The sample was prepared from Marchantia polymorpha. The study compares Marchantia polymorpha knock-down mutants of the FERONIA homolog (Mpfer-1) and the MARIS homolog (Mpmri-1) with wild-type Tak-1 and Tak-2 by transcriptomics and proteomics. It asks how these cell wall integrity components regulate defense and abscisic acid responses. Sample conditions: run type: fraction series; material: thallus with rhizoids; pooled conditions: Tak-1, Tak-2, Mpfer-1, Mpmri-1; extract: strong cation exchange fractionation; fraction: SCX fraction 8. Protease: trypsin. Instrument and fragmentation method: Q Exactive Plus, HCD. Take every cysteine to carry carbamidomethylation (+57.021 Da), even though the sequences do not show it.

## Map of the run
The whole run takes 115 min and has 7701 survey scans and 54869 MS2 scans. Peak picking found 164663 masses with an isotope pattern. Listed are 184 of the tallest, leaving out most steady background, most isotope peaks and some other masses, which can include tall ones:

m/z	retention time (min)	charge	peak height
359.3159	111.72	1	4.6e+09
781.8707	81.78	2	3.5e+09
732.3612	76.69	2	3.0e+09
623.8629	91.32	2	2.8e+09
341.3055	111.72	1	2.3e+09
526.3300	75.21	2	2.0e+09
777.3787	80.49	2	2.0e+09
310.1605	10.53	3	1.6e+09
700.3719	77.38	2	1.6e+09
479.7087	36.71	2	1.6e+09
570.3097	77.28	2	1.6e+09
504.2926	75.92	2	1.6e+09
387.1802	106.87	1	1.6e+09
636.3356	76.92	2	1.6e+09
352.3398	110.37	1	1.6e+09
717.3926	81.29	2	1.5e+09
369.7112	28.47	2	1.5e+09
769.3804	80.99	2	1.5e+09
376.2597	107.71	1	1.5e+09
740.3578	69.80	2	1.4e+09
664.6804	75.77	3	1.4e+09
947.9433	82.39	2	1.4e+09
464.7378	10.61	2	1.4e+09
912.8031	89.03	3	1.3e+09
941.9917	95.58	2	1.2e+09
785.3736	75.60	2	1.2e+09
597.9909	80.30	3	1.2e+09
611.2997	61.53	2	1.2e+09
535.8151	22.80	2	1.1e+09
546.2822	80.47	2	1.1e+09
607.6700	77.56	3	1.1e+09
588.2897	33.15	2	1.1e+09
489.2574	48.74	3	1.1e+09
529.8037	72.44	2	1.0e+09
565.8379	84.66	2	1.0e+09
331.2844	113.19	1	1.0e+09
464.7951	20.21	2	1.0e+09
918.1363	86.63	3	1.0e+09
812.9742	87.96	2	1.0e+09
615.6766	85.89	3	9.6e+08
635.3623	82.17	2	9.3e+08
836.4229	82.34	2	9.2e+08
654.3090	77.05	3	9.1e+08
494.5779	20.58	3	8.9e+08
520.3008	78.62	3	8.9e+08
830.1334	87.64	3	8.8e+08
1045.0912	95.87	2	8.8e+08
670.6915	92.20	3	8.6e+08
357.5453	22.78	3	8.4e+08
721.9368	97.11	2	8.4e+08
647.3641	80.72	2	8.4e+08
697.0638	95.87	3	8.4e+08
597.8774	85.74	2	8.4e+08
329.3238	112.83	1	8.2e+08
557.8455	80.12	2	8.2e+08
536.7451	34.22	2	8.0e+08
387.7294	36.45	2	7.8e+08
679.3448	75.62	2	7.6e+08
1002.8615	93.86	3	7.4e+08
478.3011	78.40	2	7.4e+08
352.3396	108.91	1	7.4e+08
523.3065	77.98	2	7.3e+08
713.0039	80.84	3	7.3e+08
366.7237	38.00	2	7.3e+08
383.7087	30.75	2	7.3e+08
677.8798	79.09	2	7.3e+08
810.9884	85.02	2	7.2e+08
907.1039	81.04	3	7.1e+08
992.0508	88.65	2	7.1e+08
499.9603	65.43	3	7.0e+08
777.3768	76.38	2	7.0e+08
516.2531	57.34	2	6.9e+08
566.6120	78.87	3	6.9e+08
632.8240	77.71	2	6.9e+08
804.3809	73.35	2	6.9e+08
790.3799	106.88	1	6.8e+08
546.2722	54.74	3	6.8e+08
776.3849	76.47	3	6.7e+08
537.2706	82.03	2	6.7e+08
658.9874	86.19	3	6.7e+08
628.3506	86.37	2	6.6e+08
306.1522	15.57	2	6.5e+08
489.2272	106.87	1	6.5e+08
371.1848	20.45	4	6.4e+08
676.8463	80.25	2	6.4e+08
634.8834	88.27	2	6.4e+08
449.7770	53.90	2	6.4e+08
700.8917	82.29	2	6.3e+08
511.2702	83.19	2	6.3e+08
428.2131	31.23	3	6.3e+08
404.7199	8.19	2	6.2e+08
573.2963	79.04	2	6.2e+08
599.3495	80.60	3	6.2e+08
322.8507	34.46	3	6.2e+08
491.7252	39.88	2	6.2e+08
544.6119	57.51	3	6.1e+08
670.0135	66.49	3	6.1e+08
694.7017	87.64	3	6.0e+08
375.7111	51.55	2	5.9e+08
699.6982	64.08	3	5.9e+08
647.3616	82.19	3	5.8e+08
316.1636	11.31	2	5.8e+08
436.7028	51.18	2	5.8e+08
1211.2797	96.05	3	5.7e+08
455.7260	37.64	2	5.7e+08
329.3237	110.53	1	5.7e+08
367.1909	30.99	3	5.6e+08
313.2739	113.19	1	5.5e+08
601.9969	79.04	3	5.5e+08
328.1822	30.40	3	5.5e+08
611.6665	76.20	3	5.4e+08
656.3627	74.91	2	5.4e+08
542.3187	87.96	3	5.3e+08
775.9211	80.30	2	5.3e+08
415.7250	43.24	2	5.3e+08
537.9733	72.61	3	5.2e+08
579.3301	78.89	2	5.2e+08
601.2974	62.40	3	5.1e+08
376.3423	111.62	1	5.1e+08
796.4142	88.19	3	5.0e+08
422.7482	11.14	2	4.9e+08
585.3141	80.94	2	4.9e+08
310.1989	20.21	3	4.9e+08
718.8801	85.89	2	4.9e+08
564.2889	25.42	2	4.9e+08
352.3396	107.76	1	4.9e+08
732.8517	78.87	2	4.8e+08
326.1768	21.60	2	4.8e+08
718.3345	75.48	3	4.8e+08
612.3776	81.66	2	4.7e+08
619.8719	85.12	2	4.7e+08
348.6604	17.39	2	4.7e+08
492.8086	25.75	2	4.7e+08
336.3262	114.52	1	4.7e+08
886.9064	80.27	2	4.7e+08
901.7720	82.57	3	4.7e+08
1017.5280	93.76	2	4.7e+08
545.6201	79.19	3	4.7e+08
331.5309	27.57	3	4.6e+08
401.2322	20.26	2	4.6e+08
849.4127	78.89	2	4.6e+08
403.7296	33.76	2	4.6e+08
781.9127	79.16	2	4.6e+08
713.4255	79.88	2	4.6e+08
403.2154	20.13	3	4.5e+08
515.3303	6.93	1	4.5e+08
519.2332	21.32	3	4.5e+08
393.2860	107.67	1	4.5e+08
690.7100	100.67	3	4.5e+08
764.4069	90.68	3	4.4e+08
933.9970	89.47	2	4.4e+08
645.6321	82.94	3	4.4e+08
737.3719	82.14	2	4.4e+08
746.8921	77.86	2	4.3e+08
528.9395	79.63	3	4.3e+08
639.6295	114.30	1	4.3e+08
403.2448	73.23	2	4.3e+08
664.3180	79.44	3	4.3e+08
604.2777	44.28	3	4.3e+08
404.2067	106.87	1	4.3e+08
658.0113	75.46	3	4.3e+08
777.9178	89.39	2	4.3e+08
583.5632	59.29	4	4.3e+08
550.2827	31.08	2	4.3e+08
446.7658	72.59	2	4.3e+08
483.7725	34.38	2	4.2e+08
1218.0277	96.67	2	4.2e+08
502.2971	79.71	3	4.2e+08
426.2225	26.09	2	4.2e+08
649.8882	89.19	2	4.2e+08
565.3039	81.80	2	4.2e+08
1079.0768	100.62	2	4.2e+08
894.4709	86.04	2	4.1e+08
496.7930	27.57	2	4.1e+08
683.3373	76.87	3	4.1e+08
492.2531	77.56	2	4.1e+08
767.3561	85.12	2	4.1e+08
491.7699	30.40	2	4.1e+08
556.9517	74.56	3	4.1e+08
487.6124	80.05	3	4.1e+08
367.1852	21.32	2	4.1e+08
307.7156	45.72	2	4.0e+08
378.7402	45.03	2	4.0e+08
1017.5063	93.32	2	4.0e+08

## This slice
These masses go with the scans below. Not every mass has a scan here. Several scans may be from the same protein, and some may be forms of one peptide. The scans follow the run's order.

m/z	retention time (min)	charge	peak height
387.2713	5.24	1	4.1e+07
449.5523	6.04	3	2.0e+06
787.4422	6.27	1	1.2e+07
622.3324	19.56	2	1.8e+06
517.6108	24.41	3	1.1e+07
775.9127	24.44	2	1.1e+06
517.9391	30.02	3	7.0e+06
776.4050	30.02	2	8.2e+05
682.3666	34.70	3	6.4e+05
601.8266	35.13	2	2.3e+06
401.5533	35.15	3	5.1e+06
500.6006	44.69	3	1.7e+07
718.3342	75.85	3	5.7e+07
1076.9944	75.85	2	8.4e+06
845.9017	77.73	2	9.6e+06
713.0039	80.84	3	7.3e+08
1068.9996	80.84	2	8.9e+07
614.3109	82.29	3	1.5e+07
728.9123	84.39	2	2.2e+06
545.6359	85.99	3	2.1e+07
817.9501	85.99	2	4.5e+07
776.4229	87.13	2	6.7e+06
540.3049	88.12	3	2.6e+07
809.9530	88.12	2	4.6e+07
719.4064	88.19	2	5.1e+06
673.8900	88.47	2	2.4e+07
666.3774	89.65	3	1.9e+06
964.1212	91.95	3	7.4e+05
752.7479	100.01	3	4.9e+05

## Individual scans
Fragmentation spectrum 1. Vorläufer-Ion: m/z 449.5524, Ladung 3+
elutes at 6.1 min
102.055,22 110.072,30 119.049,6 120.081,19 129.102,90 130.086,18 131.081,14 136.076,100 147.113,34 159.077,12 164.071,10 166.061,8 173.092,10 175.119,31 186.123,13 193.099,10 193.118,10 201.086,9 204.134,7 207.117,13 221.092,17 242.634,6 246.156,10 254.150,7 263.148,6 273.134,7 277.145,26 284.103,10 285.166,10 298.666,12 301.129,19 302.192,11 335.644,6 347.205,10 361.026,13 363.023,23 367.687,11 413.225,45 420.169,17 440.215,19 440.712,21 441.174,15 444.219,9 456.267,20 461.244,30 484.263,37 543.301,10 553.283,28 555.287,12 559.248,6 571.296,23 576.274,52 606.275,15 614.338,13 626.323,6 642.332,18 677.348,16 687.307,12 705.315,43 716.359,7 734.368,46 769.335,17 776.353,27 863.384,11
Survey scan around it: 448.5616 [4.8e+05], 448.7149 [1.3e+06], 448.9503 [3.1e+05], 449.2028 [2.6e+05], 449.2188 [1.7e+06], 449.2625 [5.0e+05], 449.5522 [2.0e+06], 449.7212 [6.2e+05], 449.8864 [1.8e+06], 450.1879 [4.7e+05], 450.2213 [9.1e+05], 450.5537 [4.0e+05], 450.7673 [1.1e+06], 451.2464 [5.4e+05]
Top candidate: RGAQASAEDNTAR
Conf.: 0.99
Other candidates: none
Protein: DRBM domain-containing protein (AXG93_3756s1210, A0A176VI63)
Fragment assignments:
102.055 E immonium
175.119 y1
207.117 b4^2
242.634 b5^2
246.156 y2
277.145 b6-H2O^2
285.166 b3
347.205 y3
413.225 b4
444.219 y4-NH3
456.267 a5
461.244 y4
484.263 b5
543.301 a6
553.283 b6-H2O
559.248 y5-NH3
571.296 b6
576.274 y5
614.338 a7
642.332 b7
687.307 y6-H2O
705.315 y6
776.353 y7
863.384 y8

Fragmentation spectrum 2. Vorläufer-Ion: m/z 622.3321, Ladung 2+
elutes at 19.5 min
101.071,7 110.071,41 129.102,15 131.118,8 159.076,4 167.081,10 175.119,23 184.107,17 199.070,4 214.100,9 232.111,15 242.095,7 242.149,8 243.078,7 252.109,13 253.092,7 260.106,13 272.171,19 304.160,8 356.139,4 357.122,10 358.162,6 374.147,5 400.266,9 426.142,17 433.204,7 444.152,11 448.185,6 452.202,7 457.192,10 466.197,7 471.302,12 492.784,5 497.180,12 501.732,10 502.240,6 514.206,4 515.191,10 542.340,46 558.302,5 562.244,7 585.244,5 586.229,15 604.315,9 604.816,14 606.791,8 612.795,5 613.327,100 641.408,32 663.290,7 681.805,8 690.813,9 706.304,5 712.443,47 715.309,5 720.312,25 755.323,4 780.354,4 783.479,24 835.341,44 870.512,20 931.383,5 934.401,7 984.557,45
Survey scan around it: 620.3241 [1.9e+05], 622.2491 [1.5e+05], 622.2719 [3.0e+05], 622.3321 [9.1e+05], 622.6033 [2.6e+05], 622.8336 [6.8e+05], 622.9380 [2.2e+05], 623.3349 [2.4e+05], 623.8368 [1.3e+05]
Top candidate: QMNSAAVAAKPR
Conf.: 0.99
Other candidates: none
Protein: Deoxyhypusine synthase (AXG93_461s1010, A0A176VDT4)
Fragment assignments:
101.071 a1
159.076 internal SA
175.119 y1
232.111 a2
242.095 b2-H2O
242.149 internal AAV
243.078 b2-NH3
260.106 b2
272.171 y2
356.139 b3-H2O
357.122 b3-NH3
374.147 b3
400.266 y3
444.152 b4-NH3
471.302 y4
492.784 y10^2
514.206 b5-H2O
515.191 b5-NH3
542.340 y5
558.302 y11^2
585.244 b6-H2O
586.229 b6-NH3
613.327 p-H2O^2
641.408 y6
712.443 y7
783.479 y8
870.512 y9
984.557 y10
Another precursor seems to contribute: HNYKGDSEVDGTEEER [z=3] - b2 252.109, y2 304.160, y3 433.204, y4 562.244, y5 663.290, b6 715.309, y6 720.312, y7 835.341, b8 931.383

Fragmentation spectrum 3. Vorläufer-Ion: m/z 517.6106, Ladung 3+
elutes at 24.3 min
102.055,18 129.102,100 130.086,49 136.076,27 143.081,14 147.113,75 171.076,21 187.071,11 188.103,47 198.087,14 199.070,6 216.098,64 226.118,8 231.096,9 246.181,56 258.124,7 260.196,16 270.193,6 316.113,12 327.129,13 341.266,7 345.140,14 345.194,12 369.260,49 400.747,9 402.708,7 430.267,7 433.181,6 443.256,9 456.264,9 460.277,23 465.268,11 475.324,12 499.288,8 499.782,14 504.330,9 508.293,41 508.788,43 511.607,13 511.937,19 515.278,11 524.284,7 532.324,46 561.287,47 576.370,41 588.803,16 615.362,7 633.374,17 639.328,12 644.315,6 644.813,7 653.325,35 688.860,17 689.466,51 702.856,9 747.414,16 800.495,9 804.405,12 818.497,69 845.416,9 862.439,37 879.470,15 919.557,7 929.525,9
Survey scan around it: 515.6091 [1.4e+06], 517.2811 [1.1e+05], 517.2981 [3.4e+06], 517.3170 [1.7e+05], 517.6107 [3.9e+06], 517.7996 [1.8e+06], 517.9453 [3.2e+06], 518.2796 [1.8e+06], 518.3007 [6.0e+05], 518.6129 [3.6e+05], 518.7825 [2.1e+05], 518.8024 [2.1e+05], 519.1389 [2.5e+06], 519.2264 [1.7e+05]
Top candidate: RLVYTNDKGEEVK
Conf.: 0.99
Other candidates: none
Protein: Ferredoxin--NADP reductase, chloroplastic (AXG93_3612s1120, A0A176WBD1)
Fragment assignments:
102.055 E immonium
129.102 y1-H2O
130.086 y1-NH3
136.076 Y immonium
147.113 y1
187.071 internal GE
188.103 internal TN-CO
198.087 internal TN-H2O
216.098 internal TN
246.181 y2
270.193 b2
316.113 internal GEE
341.266 a3
345.194 y6^2
369.260 b3
402.708 y7^2
504.330 a4
511.607 p-H2O^3
511.937 p-NH3^3
515.278 b9-H2O^2
524.284 b9^2
532.324 b4
561.287 y5
588.803 b10^2
615.362 b5-H2O
633.374 b5
644.315 b11-H2O^2
644.813 b11-NH3^2
653.325 b11^2
688.860 y12-H2O^2
702.856 b12^2
747.414 b6
804.405 y7
845.416 b7-NH3
862.439 b7

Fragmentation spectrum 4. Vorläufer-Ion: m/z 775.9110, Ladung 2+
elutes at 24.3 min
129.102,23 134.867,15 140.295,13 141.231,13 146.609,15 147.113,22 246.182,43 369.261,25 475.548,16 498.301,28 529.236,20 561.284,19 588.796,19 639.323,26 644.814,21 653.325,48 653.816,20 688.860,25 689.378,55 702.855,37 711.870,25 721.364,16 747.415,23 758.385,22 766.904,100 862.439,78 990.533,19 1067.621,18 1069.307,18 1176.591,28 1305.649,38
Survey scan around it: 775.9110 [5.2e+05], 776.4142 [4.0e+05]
Same neutral mass as scan 3, in a different charge state and at about the same time. Recurring here: scan 3's b6, b7, b10^2, b11^2, b12^2, y1, y2 and y5.
Top candidate: RLVYTNDKGEEVK
Conf.: 0.99
Other candidates: none
Protein: Ferredoxin--NADP reductase, chloroplastic (AXG93_3612s1120, A0A176WBD1)
Fragment assignments:
129.102 y1-H2O
147.113 y1
246.182 y2
369.261 b3
561.284 y5
588.796 b10^2
644.814 b11-NH3^2
653.325 b11^2
688.860 y12-H2O^2
689.378 y6
702.855 b12^2
747.415 b6
766.904 p-H2O^2
862.439 b7
990.533 b8
1176.591 b10
1305.649 b11

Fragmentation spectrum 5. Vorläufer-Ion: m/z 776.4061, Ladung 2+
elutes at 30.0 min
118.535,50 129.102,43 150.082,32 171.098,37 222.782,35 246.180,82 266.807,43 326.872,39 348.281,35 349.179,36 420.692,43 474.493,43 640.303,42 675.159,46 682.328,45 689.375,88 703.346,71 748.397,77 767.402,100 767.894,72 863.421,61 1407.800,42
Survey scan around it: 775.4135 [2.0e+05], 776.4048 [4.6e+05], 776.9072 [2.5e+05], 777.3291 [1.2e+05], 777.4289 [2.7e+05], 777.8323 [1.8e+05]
Against scan 3, this peptide measures about 0.99 Da heavier. The peaks in common include that scan's y2. Moved by the same mass, divided by the ion's charge: scan 3's b6 to 748.397, b7 to 863.421, b12^2 to 703.346.
Top candidate: RLVYTN(+0.98)DKGEEVK
Conf.: 0.70
Other candidates: none
Protein: Ferredoxin--NADP reductase, chloroplastic (AXG93_3612s1120, A0A176WBD1), if the peptide is right
Fragment assignments:
129.102 y1-H2O
246.180 y2
689.375 y6
703.346 b12^2
748.397 b6
767.402 p-H2O^2
767.894 p-NH3^2
863.421 b7

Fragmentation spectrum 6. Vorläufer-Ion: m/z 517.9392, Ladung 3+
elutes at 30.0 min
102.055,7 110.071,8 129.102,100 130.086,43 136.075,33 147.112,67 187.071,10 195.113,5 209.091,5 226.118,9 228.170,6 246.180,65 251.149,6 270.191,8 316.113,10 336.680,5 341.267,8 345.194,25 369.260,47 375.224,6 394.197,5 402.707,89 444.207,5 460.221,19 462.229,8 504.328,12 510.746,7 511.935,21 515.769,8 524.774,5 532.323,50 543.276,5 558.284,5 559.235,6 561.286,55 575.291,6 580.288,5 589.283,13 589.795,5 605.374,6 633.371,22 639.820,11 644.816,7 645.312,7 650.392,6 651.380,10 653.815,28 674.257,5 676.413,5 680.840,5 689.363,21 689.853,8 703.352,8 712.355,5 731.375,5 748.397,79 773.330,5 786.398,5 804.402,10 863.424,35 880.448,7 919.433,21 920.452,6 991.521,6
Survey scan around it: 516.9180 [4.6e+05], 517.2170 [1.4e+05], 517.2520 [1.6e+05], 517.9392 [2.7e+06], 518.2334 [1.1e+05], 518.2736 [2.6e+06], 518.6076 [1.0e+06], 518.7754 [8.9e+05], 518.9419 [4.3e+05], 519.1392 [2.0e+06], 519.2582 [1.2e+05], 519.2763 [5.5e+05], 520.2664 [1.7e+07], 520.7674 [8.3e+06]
Relative to scan 3, the neutral mass is about 0.99 Da heavier. Shared peaks include scan 3's b4, b5, y1, y2, y5, y6^2, y7 and y7^2. Shifted by that mass, divided by the ion's charge: that scan's b6 to 748.397, b7 to 863.424, b9^2 to 524.774, b11^2 to 653.815, b12^2 to 703.352.
Top candidate: RLVYTN(+0.98)DKGEEVK
Conf.: 0.99
Other candidates: none
Protein: Ferredoxin--NADP reductase, chloroplastic (AXG93_3612s1120, A0A176WBD1)
Fragment assignments:
102.055 E immonium
129.102 y1-H2O
130.086 y1-NH3
136.075 Y immonium
147.112 y1
187.071 internal GE
228.170 y2-H2O
246.180 y2
270.191 b2
316.113 internal GEE
336.680 y6-NH3^2
341.267 a3
345.194 y6^2
369.260 b3
375.224 y3
394.197 y7-NH3^2
402.707 y7^2
444.207 internal KGEE
460.221 y8^2
504.328 a4
510.746 y9^2
511.935 p-H2O^3
515.769 b9-H2O^2
524.774 b9^2
532.323 b4
543.276 y5-H2O
561.286 y5
580.288 b10-H2O^2
605.374 a5
633.371 b5
644.816 b11-H2O^2
653.815 b11^2
703.352 b12^2
731.375 b6-NH3
748.397 b6
786.398 y7-H2O
804.402 y7
863.424 b7
919.433 y8
991.521 b8

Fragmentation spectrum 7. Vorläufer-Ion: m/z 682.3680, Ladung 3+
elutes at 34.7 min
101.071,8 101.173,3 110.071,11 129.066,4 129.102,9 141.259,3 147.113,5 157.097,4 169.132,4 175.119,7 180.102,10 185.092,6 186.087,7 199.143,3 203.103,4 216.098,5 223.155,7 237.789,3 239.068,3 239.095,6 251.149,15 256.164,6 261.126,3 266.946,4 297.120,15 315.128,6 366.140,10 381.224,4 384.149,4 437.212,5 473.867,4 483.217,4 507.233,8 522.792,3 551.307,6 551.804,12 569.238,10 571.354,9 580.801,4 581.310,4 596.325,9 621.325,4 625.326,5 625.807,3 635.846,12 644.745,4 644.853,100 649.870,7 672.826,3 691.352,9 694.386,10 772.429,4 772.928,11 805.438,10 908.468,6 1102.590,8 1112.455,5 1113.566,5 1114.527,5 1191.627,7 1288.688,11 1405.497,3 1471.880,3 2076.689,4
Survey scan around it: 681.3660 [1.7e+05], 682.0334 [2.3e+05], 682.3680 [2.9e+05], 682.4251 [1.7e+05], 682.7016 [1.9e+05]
Top candidate: EGQSVGVVPPGVDEKGKPHK via the M+1 peak
Conf.: 0.90
Other candidates: none
Protein: Ferredoxin--NADP reductase, chloroplastic (AXG93_3612s1120, A0A176WBD1)
Fragment assignments:
101.071 Q immonium
110.071 H immonium
129.102 y1-H2O
147.113 y1
157.097 internal VG
186.087 internal GQ
199.143 internal VV
216.098 internal QS
256.164 internal VGV
297.120 b3-H2O
315.128 b3
381.224 y3
384.149 b4-H2O
483.217 b5-H2O
596.325 y11^2
635.846 y12-H2O^2
644.853 y12^2
694.386 y13^2
772.429 y15^2
772.928 y15^2 iso1
1191.627 y11
1288.688 y12

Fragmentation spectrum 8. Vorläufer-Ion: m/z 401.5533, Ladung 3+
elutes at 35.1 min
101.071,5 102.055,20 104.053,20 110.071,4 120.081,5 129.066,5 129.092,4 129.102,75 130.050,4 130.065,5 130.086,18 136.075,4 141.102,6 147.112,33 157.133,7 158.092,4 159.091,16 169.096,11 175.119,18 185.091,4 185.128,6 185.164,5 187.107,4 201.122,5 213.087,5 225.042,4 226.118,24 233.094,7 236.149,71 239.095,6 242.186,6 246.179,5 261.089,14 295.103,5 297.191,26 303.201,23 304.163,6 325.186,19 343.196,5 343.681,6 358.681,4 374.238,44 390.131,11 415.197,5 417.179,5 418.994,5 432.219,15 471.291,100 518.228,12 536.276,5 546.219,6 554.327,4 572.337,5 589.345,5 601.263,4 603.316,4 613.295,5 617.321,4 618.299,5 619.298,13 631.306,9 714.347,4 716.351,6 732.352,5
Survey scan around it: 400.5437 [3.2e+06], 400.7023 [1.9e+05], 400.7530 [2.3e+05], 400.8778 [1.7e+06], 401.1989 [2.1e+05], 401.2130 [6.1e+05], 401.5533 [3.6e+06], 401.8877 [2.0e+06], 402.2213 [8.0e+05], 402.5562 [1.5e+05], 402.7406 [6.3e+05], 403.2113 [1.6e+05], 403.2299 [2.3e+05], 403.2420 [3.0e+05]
Top candidate: LKMEETPAGVK
Conf.: 0.99
Other candidates: none
Protein: DRBM domain-containing protein (AXG93_3756s1210, A0A176VI63)
Fragment assignments:
101.071 internal AG-CO
102.055 E immonium
104.053 M immonium
129.066 internal AG
129.102 y1-H2O
130.086 y1-NH3
141.102 internal PA-CO
147.112 y1
169.096 internal PA
226.118 internal PAG
233.094 internal ME-CO
236.149 y5^2
242.186 b2
246.179 y2
261.089 internal ME
303.201 y3
325.186 internal PAGV
374.238 y4
390.131 internal MEE
471.291 y5
518.228 internal KMEE
536.276 y10-H2O^2
554.327 y6-H2O
572.337 y6
603.316 a5
613.295 b5-H2O
631.306 b5
714.347 b6-H2O
732.352 b6

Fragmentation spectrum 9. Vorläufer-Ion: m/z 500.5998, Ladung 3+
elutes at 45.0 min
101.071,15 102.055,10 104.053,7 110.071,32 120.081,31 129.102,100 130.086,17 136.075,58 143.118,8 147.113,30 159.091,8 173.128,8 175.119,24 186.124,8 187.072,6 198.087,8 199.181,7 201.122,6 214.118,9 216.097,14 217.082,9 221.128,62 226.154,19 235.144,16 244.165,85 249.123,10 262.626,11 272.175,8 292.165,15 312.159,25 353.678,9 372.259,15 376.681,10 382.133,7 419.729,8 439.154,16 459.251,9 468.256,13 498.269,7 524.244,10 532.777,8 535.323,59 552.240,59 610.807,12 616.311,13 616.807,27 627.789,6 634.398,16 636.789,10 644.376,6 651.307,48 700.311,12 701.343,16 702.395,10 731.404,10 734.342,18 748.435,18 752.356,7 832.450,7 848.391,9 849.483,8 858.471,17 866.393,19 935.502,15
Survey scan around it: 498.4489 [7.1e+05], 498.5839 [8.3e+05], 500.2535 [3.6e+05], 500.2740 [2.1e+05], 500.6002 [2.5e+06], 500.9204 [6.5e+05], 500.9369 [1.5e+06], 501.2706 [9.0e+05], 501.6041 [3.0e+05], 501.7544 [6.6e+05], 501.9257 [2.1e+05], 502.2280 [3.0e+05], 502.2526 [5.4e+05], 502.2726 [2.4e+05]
Top candidate: N(+0.98)EHGLVTNVYKPK
Conf.: 0.98
Other candidates: none
Protein: Ferredoxin--NADP reductase, chloroplastic (AXG93_3612s1120, A0A176WBD1)
Fragment assignments:
102.055 E immonium
110.071 H immonium
129.102 y1-H2O
130.086 y1-NH3
136.075 Y immonium
147.113 y1
173.128 internal VT-CO
186.124 internal NV-CO
198.087 internal TN-H2O
201.122 internal VT
214.118 internal NV
216.097 internal TN
217.082 a2
226.154 y2-H2O
244.165 y2
292.165 internal YK
372.259 y3
376.681 b7^2
382.133 b3
439.154 b4
524.244 a5
535.323 y4
552.240 b5
634.398 y5
651.307 b6
731.404 y6-NH3
734.342 b7-H2O
748.435 y6
752.356 b7
832.450 y7-NH3
848.391 b8-H2O
849.483 y7
866.393 b8

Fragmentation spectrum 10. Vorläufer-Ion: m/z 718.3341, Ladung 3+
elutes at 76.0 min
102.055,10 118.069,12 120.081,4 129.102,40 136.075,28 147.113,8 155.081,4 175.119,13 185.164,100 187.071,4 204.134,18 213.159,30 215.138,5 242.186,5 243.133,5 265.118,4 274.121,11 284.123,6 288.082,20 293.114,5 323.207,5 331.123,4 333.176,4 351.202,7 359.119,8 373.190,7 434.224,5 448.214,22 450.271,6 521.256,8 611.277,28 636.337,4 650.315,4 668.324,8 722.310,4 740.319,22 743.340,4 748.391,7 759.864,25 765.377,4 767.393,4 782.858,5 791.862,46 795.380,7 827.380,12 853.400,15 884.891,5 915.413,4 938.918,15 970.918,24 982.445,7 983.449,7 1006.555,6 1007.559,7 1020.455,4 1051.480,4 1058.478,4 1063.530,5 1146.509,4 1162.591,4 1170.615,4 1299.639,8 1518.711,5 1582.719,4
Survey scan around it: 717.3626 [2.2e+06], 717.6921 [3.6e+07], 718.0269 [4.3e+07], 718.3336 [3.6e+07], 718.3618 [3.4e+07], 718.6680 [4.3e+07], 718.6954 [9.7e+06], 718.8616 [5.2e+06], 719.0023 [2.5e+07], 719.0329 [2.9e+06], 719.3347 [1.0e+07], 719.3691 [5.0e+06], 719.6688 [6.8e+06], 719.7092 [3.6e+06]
Top candidate: IVGDDAPGETFHM(+15.99)VFSTEGK
Conf.: 0.99
Other candidates: none
Protein: Ferredoxin--NADP reductase, chloroplastic (AXG93_3612s1120, A0A176WBD1)
Fragment assignments:
102.055 E immonium
120.081 F immonium
129.102 y1-H2O
147.113 y1
155.081 internal PG
185.164 a2
187.071 internal DA
204.134 y2
213.159 b2
242.186 a3
284.123 internal DAP
288.082 internal GDD
333.176 y3
359.119 internal GDDA
434.224 y4
521.256 y5
611.277 b12-H2O^2
668.324 b7
743.340 b14^2
759.864 y14-CH4SO^2
767.393 y7
782.858 y14-H2O^2
791.862 y14^2
795.380 y15-CH4SO^2
827.380 y15^2
884.891 y16^2
938.918 y18-CH4SO^2
970.918 y18^2
1020.455 y19^2
1051.480 y9
1518.711 y14-CH4SO
1582.719 y14
Another precursor seems to contribute: KLPGPVVGEEYELEYGTDR [z=3] - y1 175.119, y4 448.214, y6 740.319, y7 853.400, y8 982.445, b10 1006.555

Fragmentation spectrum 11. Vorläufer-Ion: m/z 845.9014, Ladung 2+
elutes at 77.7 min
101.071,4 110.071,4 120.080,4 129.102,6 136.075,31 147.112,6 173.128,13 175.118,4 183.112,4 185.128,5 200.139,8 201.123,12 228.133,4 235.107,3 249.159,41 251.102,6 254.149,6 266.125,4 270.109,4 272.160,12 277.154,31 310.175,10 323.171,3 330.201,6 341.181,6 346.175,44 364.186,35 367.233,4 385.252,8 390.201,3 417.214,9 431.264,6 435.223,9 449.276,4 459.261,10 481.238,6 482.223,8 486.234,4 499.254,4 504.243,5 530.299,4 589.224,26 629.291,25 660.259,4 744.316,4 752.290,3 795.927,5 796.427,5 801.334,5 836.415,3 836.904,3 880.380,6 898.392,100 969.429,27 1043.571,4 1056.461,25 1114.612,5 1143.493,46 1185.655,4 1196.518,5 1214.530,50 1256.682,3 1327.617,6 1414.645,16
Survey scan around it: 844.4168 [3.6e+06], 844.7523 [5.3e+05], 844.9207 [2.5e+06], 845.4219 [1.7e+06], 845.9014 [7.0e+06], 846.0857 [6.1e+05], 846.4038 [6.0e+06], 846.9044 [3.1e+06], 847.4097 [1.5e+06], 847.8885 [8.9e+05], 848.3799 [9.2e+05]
Top candidate: LYSIASSAPGDFGDYK
Conf.: 0.99
Other candidates: none
Protein: Ferredoxin--NADP reductase, chloroplastic (AXG93_3612s1120, A0A176WBD1)
Fragment assignments:
120.080 F immonium
129.102 y1-H2O
136.075 Y immonium
147.112 y1
173.128 internal SI-CO
183.112 internal SI-H2O
185.128 internal IA
201.123 internal SI
249.159 a2
251.102 internal YS
254.149 internal SIA-H2O
270.109 internal PGD
272.160 internal SIA
277.154 b2
310.175 y2
346.175 b3-H2O
364.186 b3
435.223 internal YSIA
459.261 b4-H2O
482.223 y4
530.299 b5-H2O
589.224 internal PGDFGD
629.291 y5
744.316 y6
801.334 y7
880.380 y8-H2O
898.392 y8
969.429 y9
1056.461 y10
1143.493 y11
1196.518 y12-H2O
1214.530 y12
1327.617 y13
1414.645 y14
Another precursor seems to contribute: SFAQAAATEETVVPLR [z=2] - y1 175.118, b2 235.107, y3 385.252, y9 1043.571, y10 1114.612, y12 1256.682

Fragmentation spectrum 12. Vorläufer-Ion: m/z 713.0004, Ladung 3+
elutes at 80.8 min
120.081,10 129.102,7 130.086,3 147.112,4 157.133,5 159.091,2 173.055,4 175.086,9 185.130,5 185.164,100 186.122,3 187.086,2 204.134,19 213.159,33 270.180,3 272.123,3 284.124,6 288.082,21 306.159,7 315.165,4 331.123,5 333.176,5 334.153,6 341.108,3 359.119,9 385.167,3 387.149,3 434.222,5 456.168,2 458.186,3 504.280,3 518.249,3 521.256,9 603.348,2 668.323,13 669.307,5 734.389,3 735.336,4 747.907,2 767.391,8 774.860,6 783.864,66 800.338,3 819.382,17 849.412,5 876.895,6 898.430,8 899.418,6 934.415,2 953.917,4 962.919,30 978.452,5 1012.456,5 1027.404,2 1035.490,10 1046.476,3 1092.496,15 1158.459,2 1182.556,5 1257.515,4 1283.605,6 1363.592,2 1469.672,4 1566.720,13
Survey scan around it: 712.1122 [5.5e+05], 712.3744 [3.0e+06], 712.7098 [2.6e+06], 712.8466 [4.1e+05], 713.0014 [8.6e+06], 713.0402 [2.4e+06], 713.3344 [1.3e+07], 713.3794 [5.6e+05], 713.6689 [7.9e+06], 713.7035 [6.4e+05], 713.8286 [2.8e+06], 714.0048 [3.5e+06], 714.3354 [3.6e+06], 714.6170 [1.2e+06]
Against scan 10, the neutral mass is about 16.00 Da lighter. Shared peaks include that scan's b2, b7, y1, y2, y3, y4, y5 and y7. Moved by the same mass, divided by the ion's charge: that scan's b14^2 to 735.336, y9 to 1035.490, y14 to 1566.720, y14^2 to 783.864, y15^2 to 819.382.
Top candidate: IVGDDAPGETFHMVFSTEGK
Conf.: 0.99
Other candidates: none
Protein: Ferredoxin--NADP reductase, chloroplastic (AXG93_3612s1120, A0A176WBD1)
Fragment assignments:
120.081 F immonium
129.102 y1-H2O
130.086 y1-NH3
147.112 y1
173.055 internal GD
185.164 a2
186.122 y2-H2O
204.134 y2
213.159 b2
270.180 b3
272.123 internal VGD
284.124 internal DAP
288.082 internal GDD
315.165 y3-H2O
333.176 y3
359.119 internal GDDA
387.149 internal VGDD
434.222 y4
518.249 y9^2
521.256 y5
668.323 b7
735.336 b14^2
767.391 y7
774.860 y14-H2O^2
783.864 y14^2
819.382 y15^2
876.895 y16^2
898.430 y8
934.415 y17^2
953.917 y18-H2O^2
962.919 y18^2
1012.456 y19^2
1035.490 y9
1182.556 y10
1283.605 y11
1469.672 b14
1566.720 y14

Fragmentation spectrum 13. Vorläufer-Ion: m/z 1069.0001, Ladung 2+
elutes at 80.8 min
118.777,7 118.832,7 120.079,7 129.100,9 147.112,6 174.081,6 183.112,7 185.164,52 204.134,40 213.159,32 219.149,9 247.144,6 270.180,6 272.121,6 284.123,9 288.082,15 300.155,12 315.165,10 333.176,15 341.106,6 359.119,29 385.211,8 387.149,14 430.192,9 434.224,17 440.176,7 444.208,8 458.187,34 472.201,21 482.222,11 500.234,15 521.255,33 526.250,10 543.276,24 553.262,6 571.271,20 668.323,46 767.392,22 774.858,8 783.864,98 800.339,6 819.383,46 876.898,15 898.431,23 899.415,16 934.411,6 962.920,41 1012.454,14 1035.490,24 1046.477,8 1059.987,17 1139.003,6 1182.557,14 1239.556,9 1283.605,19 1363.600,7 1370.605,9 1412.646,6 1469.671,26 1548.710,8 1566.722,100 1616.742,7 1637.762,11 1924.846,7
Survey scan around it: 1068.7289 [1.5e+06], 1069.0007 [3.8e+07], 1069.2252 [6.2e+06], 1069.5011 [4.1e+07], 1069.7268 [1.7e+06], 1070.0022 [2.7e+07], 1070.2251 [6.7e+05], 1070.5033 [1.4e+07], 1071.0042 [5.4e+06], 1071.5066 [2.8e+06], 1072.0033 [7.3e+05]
Same neutral mass as scan 12, in a different charge state and at about the same time. The peaks in common include that scan's y11, y14, y14^2, y15^2, y16^2, y17^2, y18^2 and y19^2.
Top candidate: IVGDDAPGETFHMVFSTEGK
Conf.: 0.99
Other candidates: none
Protein: Ferredoxin--NADP reductase, chloroplastic (AXG93_3612s1120, A0A176WBD1)
Fragment assignments:
120.079 F immonium
129.100 y1-H2O
147.112 y1
185.164 a2
204.134 y2
213.159 b2
219.149 internal VF-CO
247.144 internal VF
270.180 b3
272.121 internal VGD
284.123 internal DAP
288.082 internal GDD
315.165 y3-H2O
333.176 y3
359.119 internal GDDA
385.211 b4
387.149 internal VGDD
434.224 y4
482.222 b5-H2O
500.234 b5
521.255 y5
543.276 a6
553.262 b6-H2O
571.271 b6
668.323 b7
767.392 y7
774.858 y14-H2O^2
783.864 y14^2
819.383 y15^2
876.898 y16^2
898.431 y8
934.411 y17^2
962.920 y18^2
1012.454 y19^2
1035.490 y9
1059.987 p-H2O^2
1182.557 y10
1239.556 b12
1283.605 y11
1370.605 b13
1412.646 y12
1469.671 b14
1548.710 y14-H2O
1566.722 y14
1616.742 b15
1637.762 y15
1924.846 y18

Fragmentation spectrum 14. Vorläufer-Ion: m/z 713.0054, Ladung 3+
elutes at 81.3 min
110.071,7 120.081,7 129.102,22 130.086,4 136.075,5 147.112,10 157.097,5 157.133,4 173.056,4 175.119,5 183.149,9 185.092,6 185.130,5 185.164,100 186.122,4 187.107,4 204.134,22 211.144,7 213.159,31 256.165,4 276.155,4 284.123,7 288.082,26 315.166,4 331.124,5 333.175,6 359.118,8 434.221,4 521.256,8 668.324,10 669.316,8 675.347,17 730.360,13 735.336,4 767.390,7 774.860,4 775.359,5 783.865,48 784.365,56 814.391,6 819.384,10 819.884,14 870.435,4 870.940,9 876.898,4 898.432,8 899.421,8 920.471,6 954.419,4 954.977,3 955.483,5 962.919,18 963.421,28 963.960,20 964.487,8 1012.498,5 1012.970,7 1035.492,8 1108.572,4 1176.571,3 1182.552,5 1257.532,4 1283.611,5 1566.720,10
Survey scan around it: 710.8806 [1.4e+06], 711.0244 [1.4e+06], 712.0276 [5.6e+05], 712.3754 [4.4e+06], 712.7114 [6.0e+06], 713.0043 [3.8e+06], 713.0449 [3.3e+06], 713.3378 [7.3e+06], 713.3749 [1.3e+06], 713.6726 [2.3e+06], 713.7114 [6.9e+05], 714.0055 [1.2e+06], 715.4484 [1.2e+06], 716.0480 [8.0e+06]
The same neutral mass as scan 13, at another charge and at about the same time. Shared peaks include that scan's y9, y10, y11, y14, y14^2, y15^2, y16^2 and y18^2.
Top candidate: IVGDDAPGETFHMVFSTEGK
Conf.: 0.99
Other candidates: none
Protein: Ferredoxin--NADP reductase, chloroplastic (AXG93_3612s1120, A0A176WBD1)
Fragment assignments:
110.071 H immonium
120.081 F immonium
129.102 y1-H2O
130.086 y1-NH3
147.112 y1
157.097 internal VG
173.056 internal GD
185.164 a2
186.122 y2-H2O
187.107 y2-NH3
204.134 y2
213.159 b2
284.123 internal DAP
288.082 internal GDD
315.166 y3-H2O
333.175 y3
359.118 internal GDDA
434.221 y4
521.256 y5
668.324 b7
735.336 b14^2
767.390 y7
774.860 y14-H2O^2
775.359 y14-NH3^2
783.865 y14^2
784.365 y14^2 iso1
819.384 y15^2
819.884 y15^2 iso1
876.898 y16^2
898.432 y8
962.919 y18^2
963.421 y18^2 iso1
1035.492 y9
1182.552 y10
1283.611 y11
1566.720 y14

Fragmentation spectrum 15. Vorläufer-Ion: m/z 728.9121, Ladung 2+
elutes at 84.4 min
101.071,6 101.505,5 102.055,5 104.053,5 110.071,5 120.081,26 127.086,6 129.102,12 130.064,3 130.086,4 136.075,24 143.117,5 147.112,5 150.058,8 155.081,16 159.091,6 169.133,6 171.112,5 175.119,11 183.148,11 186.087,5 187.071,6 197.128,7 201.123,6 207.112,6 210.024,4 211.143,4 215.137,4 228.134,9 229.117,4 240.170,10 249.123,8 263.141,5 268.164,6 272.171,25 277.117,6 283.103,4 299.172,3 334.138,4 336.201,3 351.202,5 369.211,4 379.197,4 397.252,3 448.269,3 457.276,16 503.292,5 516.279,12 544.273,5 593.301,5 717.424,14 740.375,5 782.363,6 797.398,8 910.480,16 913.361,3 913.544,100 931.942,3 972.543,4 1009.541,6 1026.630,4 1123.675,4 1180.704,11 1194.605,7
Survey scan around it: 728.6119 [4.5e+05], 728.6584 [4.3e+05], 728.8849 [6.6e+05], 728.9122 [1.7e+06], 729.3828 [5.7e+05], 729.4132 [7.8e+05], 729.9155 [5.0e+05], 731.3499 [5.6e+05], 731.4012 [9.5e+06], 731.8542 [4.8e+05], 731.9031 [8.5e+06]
Top candidate: FEGPIPVTLSQIR
Conf.: 0.99
Other candidates: none
Protein: Protein kinase domain-containing protein (AXG93_3102s1100, A0A176W8E8)
Fragment assignments:
101.071 Q immonium
102.055 E immonium
120.081 F immonium
175.119 y1
249.123 a2
268.164 internal GPI
277.117 b2
334.138 b3
448.269 y8-H2O^2
457.276 y8^2
503.292 y4
516.279 a5
544.273 b5
717.424 y6
913.544 y8
1026.630 y9
1123.675 y10
1180.704 y11

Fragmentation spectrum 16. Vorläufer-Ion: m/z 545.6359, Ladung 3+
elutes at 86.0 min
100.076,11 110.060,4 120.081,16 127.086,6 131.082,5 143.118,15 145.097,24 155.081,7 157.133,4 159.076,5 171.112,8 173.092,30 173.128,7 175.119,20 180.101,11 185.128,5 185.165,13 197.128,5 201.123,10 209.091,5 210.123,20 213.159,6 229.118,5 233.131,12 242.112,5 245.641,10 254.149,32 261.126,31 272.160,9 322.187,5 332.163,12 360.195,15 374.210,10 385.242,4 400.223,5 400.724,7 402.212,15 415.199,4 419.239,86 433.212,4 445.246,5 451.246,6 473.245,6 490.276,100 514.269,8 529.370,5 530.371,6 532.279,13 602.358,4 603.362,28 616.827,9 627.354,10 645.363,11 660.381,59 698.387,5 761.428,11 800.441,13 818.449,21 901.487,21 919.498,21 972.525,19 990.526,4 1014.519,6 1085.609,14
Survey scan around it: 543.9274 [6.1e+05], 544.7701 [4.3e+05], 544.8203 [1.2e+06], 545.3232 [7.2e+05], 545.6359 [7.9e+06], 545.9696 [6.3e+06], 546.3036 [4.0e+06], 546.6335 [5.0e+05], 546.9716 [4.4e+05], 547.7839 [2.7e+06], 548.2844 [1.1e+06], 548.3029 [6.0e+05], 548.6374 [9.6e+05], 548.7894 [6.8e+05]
Top candidate: ATVIM(+15.99)LATGTGIAPFR
Conf.: 0.99
Other candidates: none
Protein: Ferredoxin--NADP reductase, chloroplastic (AXG93_3612s1120, A0A176WBD1)
Fragment assignments:
120.081 F immonium
131.082 internal TG-CO
143.118 internal GI-CO
145.097 a2
155.081 b2-H2O
157.133 internal LA-CO
159.076 internal TG
171.112 internal GI
173.092 b2
173.128 internal TV-CO
175.119 y1
185.128 internal LA
185.165 internal VI-CO
201.123 internal TV
210.123 y3^2
213.159 internal VI
233.131 internal IM(+15.99)-CO
245.641 y4^2
254.149 b3-H2O
261.126 internal IM(+15.99)
272.160 b3
322.187 y2
332.163 internal M(+15.99)LA
360.195 internal VIM(+15.99)
374.210 internal IM(+15.99)L
385.242 b4
400.724 y8-H2O^2
402.212 y3-NH3
419.239 y3
433.212 internal M(+15.99)LAT
445.246 internal IM(+15.99)LA
451.246 y9-H2O^2
473.245 y4-NH3
490.276 y4
514.269 b5-H2O
532.279 b5
603.362 y5
616.827 y12-H2O^2
627.354 b6-H2O
645.363 b6
660.381 y6
698.387 b7-H2O
761.428 y7
800.441 y8-H2O
818.449 y8
901.487 y9-H2O
919.498 y9
972.525 y10-H2O
990.526 y10
1014.519 b11-H2O
1085.609 y11-H2O

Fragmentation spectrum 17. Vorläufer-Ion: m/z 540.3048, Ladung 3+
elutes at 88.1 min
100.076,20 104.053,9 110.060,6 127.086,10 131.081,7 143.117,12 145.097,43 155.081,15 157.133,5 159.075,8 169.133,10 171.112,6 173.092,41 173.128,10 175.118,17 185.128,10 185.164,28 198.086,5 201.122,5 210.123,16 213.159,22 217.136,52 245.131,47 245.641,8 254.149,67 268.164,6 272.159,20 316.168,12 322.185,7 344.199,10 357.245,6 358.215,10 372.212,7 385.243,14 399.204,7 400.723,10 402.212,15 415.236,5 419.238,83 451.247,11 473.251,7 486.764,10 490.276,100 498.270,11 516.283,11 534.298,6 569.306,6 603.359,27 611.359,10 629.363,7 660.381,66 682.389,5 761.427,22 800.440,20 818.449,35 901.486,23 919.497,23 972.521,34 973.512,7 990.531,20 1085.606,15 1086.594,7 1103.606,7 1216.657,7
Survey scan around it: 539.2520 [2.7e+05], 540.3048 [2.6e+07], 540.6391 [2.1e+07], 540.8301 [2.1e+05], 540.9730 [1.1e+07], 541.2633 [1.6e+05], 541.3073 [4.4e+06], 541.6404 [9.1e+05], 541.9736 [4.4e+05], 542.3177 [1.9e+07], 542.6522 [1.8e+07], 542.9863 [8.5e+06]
Against scan 16, the neutral mass is about 15.99 Da lighter. Shared peaks include scan 16's y4, y4^2, y5, y6, y7, y8, y9 and y10. Shifted by that mass: that scan's b5 to 516.283, b6 to 629.363.
Top candidate: ATVIMLATGTGIAPFR
Conf.: 0.99
Other candidates: none
Protein: Ferredoxin--NADP reductase, chloroplastic (AXG93_3612s1120, A0A176WBD1)
Fragment assignments:
104.053 M immonium
131.081 internal TG-CO
143.117 internal GI-CO
145.097 a2
155.081 b2-H2O
157.133 internal LA-CO
159.075 internal TG
171.112 internal GI
173.092 b2
173.128 internal TV-CO
175.118 y1
185.128 internal LA
185.164 internal VI-CO
201.122 internal TV
210.123 y3^2
213.159 internal VI
217.136 internal IM-CO
245.131 internal IM
245.641 y4^2
254.149 b3-H2O
272.159 b3
316.168 internal MLA
322.185 y2
344.199 internal VIM
357.245 a4
358.215 internal IML
372.212 y7-H2O^2
385.243 b4
400.723 y8-H2O^2
402.212 y3-NH3
419.238 y3
451.247 y9-H2O^2
473.251 y4-NH3
486.764 y10-H2O^2
490.276 y4
498.270 b5-H2O
516.283 b5
534.298 p-H2O^3
603.359 y5
611.359 b6-H2O
629.363 b6
660.381 y6
682.389 b7-H2O
761.427 y7
800.440 y8-H2O
818.449 y8
901.486 y9-H2O
919.497 y9
972.521 y10-H2O
973.512 y10-NH3
990.531 y10
1085.606 y11-H2O
1086.594 y11-NH3
1103.606 y11

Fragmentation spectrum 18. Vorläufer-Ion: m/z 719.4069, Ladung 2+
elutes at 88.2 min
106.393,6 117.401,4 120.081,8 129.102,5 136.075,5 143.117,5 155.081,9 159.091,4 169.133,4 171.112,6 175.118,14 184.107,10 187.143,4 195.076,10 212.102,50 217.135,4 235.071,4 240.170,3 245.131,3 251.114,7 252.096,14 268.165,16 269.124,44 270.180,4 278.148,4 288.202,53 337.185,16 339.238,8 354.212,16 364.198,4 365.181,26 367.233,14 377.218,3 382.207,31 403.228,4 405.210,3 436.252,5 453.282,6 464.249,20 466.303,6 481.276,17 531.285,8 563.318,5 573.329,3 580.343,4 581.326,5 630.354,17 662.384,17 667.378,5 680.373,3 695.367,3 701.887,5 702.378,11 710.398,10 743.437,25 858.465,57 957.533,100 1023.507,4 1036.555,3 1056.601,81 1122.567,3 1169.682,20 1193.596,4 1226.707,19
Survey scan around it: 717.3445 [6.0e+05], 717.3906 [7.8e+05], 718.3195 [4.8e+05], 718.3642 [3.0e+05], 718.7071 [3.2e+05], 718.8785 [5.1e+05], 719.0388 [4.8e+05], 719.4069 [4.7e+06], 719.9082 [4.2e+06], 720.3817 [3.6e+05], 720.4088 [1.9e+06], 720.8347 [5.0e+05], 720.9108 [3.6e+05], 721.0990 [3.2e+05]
Top candidate: NPGLVVDIVQDIR
Conf.: 0.99
Other candidates: none
Protein: Deoxyhypusine synthase (AXG93_461s1010, A0A176VDT4)
Fragment assignments:
143.117 internal GL-CO
155.081 internal PG
171.112 internal GL
175.118 y1
184.107 a2
195.076 b2-NH3
212.102 b2
251.114 b3-H2O
252.096 b3-NH3
268.165 internal PGL
269.124 b3
270.180 internal GLV
288.202 y2
354.212 a4
364.198 b4-H2O
365.181 b4-NH3
367.233 internal PGLV
382.207 b4
403.228 y3
453.282 a5
464.249 b5-NH3
466.303 internal PGLVV
481.276 b5
531.285 y4
563.318 b6-NH3
580.343 b6
581.326 internal PGLVVD
630.354 y5
662.384 y12^2
667.378 a7
695.367 b7
710.398 p-H2O^2
743.437 y6
858.465 y7
957.533 y8
1056.601 y9
1169.682 y10
1226.707 y11

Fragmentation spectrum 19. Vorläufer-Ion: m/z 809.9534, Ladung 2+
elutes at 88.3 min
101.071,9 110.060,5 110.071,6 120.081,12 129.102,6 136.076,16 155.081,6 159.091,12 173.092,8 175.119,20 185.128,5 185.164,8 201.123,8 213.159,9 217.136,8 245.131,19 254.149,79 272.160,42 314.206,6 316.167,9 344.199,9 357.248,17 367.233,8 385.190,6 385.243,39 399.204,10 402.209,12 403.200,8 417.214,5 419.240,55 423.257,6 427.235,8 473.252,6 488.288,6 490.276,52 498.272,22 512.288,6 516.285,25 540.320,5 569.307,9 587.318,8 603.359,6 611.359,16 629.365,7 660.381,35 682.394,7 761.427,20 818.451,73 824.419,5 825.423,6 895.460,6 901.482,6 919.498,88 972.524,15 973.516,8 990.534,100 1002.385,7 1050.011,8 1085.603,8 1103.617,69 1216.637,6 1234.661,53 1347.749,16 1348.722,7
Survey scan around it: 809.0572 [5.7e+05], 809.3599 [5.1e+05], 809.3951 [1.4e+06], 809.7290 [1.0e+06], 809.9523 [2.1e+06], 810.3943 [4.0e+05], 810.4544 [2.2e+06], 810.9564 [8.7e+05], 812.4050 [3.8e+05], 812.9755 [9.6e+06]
Same neutral mass as scan 17, at another charge and at about the same time. The peaks in common include scan 17's y4, y5, y6, y7, y8, y9, y10 and y11.
Top candidate: ATVIMLATGTGIAPFR
Conf.: 0.99
Other candidates: none
Protein: Ferredoxin--NADP reductase, chloroplastic (AXG93_3612s1120, A0A176WBD1)
Fragment assignments:
120.081 F immonium
155.081 b2-H2O
173.092 b2
175.119 y1
185.128 internal LA
185.164 internal VI-CO
201.123 internal TV
213.159 internal VI
217.136 internal IM-CO
245.131 internal IM
254.149 b3-H2O
272.160 b3
314.206 internal TVI
316.167 internal MLA
344.199 internal VIM
357.248 a4
367.233 b4-H2O
385.243 b4
402.209 y3-NH3
417.214 internal MLAT
419.240 y3
473.252 y4-NH3
488.288 a5
490.276 y4
498.272 b5-H2O
516.285 b5
603.359 y5
611.359 b6-H2O
629.365 b6
660.381 y6
682.394 b7-H2O
761.427 y7
818.451 y8
901.482 y9-H2O
919.498 y9
972.524 y10-H2O
973.516 y10-NH3
990.534 y10
1085.603 y11-H2O
1103.617 y11
1216.637 y12-H2O
1234.661 y12
1347.749 y13

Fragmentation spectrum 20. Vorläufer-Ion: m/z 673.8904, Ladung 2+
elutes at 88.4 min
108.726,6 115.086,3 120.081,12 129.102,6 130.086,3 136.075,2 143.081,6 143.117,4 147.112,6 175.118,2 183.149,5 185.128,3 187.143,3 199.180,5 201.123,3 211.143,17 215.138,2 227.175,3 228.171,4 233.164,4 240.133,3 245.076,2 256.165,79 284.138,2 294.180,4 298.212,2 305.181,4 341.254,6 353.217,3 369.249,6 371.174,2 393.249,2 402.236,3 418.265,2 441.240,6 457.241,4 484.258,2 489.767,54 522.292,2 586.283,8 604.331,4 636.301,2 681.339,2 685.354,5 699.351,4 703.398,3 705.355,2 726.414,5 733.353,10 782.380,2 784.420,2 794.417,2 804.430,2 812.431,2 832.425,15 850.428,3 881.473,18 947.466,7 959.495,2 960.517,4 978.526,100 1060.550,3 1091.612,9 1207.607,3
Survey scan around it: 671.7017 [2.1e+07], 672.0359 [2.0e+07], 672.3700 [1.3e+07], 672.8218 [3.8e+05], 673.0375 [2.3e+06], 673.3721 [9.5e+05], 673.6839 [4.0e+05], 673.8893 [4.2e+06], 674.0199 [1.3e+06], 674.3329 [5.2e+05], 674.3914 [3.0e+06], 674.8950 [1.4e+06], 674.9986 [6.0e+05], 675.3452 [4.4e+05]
Top candidate: AAILPPVYEFVK
Conf.: 0.99
Other candidates: none
Protein: DRBM domain-containing protein (AXG93_3756s1210, A0A176VI63)
Fragment assignments:
115.086 a2
120.081 F immonium
129.102 y1-H2O
130.086 y1-NH3
136.075 Y immonium
143.081 b2
147.112 y1
183.149 internal LP-CO
185.128 internal AI
199.180 internal IL-CO
211.143 internal LP
227.175 internal IL
228.171 a3
256.165 b3
294.180 internal PPV
298.212 internal AIL
341.254 a4
369.249 b4
393.249 y3
441.240 y7^2
457.241 internal PPVY
489.767 y8^2
522.292 y4
586.283 internal PPVYE
636.301 internal PVYEF
685.354 y5
733.353 internal PPVYEF
784.420 y6
881.473 y7
960.517 y8-H2O
978.526 y8
1091.612 y9

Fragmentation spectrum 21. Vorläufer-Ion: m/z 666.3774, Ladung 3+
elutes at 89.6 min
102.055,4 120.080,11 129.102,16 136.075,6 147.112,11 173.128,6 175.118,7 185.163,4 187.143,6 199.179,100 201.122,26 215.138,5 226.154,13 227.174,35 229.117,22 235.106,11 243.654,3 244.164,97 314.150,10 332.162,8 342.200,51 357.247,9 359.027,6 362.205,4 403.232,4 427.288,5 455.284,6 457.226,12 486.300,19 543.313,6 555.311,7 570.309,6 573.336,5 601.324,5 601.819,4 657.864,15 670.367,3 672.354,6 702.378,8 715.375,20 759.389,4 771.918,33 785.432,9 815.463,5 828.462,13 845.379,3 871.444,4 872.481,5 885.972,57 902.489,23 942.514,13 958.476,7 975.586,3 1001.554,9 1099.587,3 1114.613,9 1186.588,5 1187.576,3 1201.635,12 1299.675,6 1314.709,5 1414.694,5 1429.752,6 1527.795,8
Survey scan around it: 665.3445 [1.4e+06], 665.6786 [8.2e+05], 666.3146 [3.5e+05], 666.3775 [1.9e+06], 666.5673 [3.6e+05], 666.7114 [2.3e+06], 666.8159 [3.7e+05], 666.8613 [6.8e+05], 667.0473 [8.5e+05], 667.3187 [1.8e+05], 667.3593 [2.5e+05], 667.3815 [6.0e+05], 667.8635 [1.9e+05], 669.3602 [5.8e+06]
Top candidate: LLDILDLSSNKLEGEIPK
Conf.: 0.99
Other candidates: none
Protein: Protein kinase domain-containing protein (AXG93_3102s1100, A0A176W8E8)
Fragment assignments:
102.055 E immonium
129.102 y1-H2O
147.112 y1
173.128 internal LS-CO
199.179 a2
201.122 internal LS
226.154 y2-H2O
227.174 b2
229.117 internal LD
244.164 y2
342.200 b3
357.247 y3
427.288 a4
455.284 b4
457.226 internal DILD
543.313 y5
601.324 y11^2
657.864 y12^2
672.354 y6
715.375 y13^2
771.918 y14^2
785.432 y7
828.462 y15^2
885.972 y16^2
942.514 y17^2
1114.613 y10
1201.635 y11
1314.709 y12
1429.752 y13

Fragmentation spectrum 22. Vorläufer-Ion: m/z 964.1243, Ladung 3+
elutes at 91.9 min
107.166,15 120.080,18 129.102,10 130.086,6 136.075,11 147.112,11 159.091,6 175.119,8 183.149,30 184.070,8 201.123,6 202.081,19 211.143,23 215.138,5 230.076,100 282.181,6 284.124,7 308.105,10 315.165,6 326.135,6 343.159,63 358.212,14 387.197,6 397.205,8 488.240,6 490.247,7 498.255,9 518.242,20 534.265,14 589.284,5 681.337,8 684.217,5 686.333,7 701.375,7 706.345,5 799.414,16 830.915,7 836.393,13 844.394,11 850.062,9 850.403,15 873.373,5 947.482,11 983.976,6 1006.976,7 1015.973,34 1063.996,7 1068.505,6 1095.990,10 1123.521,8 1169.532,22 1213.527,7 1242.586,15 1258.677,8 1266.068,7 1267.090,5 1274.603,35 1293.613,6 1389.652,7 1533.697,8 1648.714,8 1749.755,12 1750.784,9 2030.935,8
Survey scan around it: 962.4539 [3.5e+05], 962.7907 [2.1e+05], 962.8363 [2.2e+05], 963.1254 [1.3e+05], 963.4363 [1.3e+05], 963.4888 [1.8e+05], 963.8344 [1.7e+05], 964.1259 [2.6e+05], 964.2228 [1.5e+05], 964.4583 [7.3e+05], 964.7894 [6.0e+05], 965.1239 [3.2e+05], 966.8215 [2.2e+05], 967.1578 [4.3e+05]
Top candidate: NDIPIFCPAITDGSLGDM(+15.99)LYFHSYK
Conf.: 0.90
Other candidates: none
Protein: Deoxyhypusine synthase (AXG93_461s1010, A0A176VDT4)
Fragment assignments:
120.080 F immonium
129.102 y1-H2O
130.086 y1-NH3
136.075 Y immonium
147.112 y1
183.149 internal IP-CO
201.123 internal SL
202.081 a2
211.143 internal IP
215.138 internal IT
230.076 b2
282.181 internal PAI
308.105 internal FC
315.165 a3
326.135 b3-NH3
343.159 b3
358.212 internal PIF
397.205 y3
498.255 internal PAITD
518.242 internal PIFC
534.265 y4
681.337 y5
686.333 internal PIFCPA
844.394 y6
850.062 y22^3
850.403 y22^3 iso1
983.976 y18-CH4SO^2
1006.976 y18-H2O^2
1015.973 y18^2
1063.996 y19-CH4SO^2
1095.990 y19^2
1169.532 y20^2
1242.586 y22-CH4SO^2
1266.068 y22-NH3^2
1274.603 y22^2
1389.652 y11
1533.697 y13
1648.714 y14
1749.755 y15
2030.935 y18

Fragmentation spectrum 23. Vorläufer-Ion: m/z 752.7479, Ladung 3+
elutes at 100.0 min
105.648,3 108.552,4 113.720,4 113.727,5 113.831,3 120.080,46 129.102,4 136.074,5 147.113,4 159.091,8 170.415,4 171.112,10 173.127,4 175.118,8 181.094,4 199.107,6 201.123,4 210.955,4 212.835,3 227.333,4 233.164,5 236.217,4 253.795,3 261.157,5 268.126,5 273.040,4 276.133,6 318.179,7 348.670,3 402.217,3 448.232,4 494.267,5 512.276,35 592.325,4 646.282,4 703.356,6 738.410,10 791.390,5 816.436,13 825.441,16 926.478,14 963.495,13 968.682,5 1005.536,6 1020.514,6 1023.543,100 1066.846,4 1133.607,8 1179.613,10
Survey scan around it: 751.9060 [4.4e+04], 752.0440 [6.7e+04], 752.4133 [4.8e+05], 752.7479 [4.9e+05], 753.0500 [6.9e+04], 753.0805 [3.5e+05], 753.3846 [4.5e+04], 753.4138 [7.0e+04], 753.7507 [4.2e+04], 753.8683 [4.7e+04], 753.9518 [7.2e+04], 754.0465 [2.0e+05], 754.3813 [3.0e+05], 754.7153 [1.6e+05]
Top candidate: FQGLAWLFLGVPTSSSLLYR via the M+1 peak
Conf.: 0.99
Other candidates: none
Protein: Ferredoxin--NADP reductase, chloroplastic (AXG93_3612s1120, A0A176WBD1)
Fragment assignments:
120.080 F immonium
136.074 Y immonium
159.091 W immonium
171.112 internal GL
173.127 internal SL-CO
175.118 y1
181.094 internal PT-H2O
199.107 internal PT
201.123 internal SL
233.164 internal LF-CO
261.157 internal LF
276.133 b2
318.179 internal FLG
512.276 y9^2
703.356 b6
738.410 y6
816.436 b7
825.441 y7
963.495 b8
1005.536 y9-H2O
1023.543 y9
1133.607 b10

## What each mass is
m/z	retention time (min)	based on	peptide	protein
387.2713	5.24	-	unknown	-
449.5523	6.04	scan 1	RGAQASAEDNTAR	DRBM domain-containing protein (A0A176VI63)
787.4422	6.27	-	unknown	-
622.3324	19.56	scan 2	QMNSAAVAAKPR	Deoxyhypusine synthase (A0A176VDT4)
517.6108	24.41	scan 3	RLVYTNDKGEEVK	Ferredoxin--NADP reductase, chloroplastic (A0A176WBD1)
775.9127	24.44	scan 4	RLVYTNDKGEEVK	Ferredoxin--NADP reductase, chloroplastic (A0A176WBD1)
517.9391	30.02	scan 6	RLVYTN(+0.98)DKGEEVK	Ferredoxin--NADP reductase, chloroplastic (A0A176WBD1)
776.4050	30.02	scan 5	RLVYTN(+0.98)DKGEEVK (uncertain)	Ferredoxin--NADP reductase, chloroplastic (A0A176WBD1), if the peptide is right
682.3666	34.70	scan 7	EGQSVGVVPPGVDEKGKPHK via the M+1 peak	Ferredoxin--NADP reductase, chloroplastic (A0A176WBD1)
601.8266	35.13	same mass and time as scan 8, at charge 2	LKMEETPAGVK	DRBM domain-containing protein (A0A176VI63)
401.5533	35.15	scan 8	LKMEETPAGVK	DRBM domain-containing protein (A0A176VI63)
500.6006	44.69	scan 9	N(+0.98)EHGLVTNVYKPK	Ferredoxin--NADP reductase, chloroplastic (A0A176WBD1)
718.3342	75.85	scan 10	IVGDDAPGETFHM(+15.99)VFSTEGK	Ferredoxin--NADP reductase, chloroplastic (A0A176WBD1)
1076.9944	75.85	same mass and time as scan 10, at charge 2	IVGDDAPGETFHM(+15.99)VFSTEGK	Ferredoxin--NADP reductase, chloroplastic (A0A176WBD1)
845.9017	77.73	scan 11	LYSIASSAPGDFGDYK	Ferredoxin--NADP reductase, chloroplastic (A0A176WBD1)
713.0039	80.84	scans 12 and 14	IVGDDAPGETFHMVFSTEGK	Ferredoxin--NADP reductase, chloroplastic (A0A176WBD1)
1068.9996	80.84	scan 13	IVGDDAPGETFHMVFSTEGK	Ferredoxin--NADP reductase, chloroplastic (A0A176WBD1)
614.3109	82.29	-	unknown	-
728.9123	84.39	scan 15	FEGPIPVTLSQIR	Protein kinase domain-containing protein (A0A176W8E8)
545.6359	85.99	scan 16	ATVIM(+15.99)LATGTGIAPFR	Ferredoxin--NADP reductase, chloroplastic (A0A176WBD1)
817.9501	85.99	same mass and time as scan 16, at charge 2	ATVIM(+15.99)LATGTGIAPFR	Ferredoxin--NADP reductase, chloroplastic (A0A176WBD1)
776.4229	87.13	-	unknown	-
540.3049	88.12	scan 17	ATVIMLATGTGIAPFR	Ferredoxin--NADP reductase, chloroplastic (A0A176WBD1)
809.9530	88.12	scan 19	ATVIMLATGTGIAPFR	Ferredoxin--NADP reductase, chloroplastic (A0A176WBD1)
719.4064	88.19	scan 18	NPGLVVDIVQDIR	Deoxyhypusine synthase (A0A176VDT4)
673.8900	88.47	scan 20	AAILPPVYEFVK	DRBM domain-containing protein (A0A176VI63)
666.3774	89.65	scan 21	LLDILDLSSNKLEGEIPK	Protein kinase domain-containing protein (A0A176W8E8)
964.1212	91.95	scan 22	NDIPIFCPAITDGSLGDM(+15.99)LYFHSYK	Deoxyhypusine synthase (A0A176VDT4)
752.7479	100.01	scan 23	FQGLAWLFLGVPTSSSLLYR via the M+1 peak	Ferredoxin--NADP reductase, chloroplastic (A0A176WBD1)

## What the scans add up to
- Scans 1, 8 and 20: 3 peptides of DRBM domain-containing protein (AXG93_3756s1210, A0A176VI63). These scans cover residues 59-70, 240-252 and 254-264 of its 353 residues.
- Scans 2, 18 and 22: 3 peptides of Deoxyhypusine synthase (AXG93_461s1010, A0A176VDT4). These scans cover residues 228-277 of its 379 residues.
- Scans 3, 4, 6, 7, 9, 10, 11, 12, 13, 14, 16, 17, 19 and 23: 7 peptides of Ferredoxin--NADP reductase, chloroplastic (AXG93_3612s1120, A0A176WBD1). These scans cover residues 82-94, 107-126, 131-150, 153-168, 176-188, 222-237 and 253-272 of its 373 residues. Scan 5 may belong here too.
- Scans 15 and 21: 2 peptides of Protein kinase domain-containing protein (AXG93_3102s1100, A0A176W8E8). These scans cover residues 492-522 of its 1039 residues.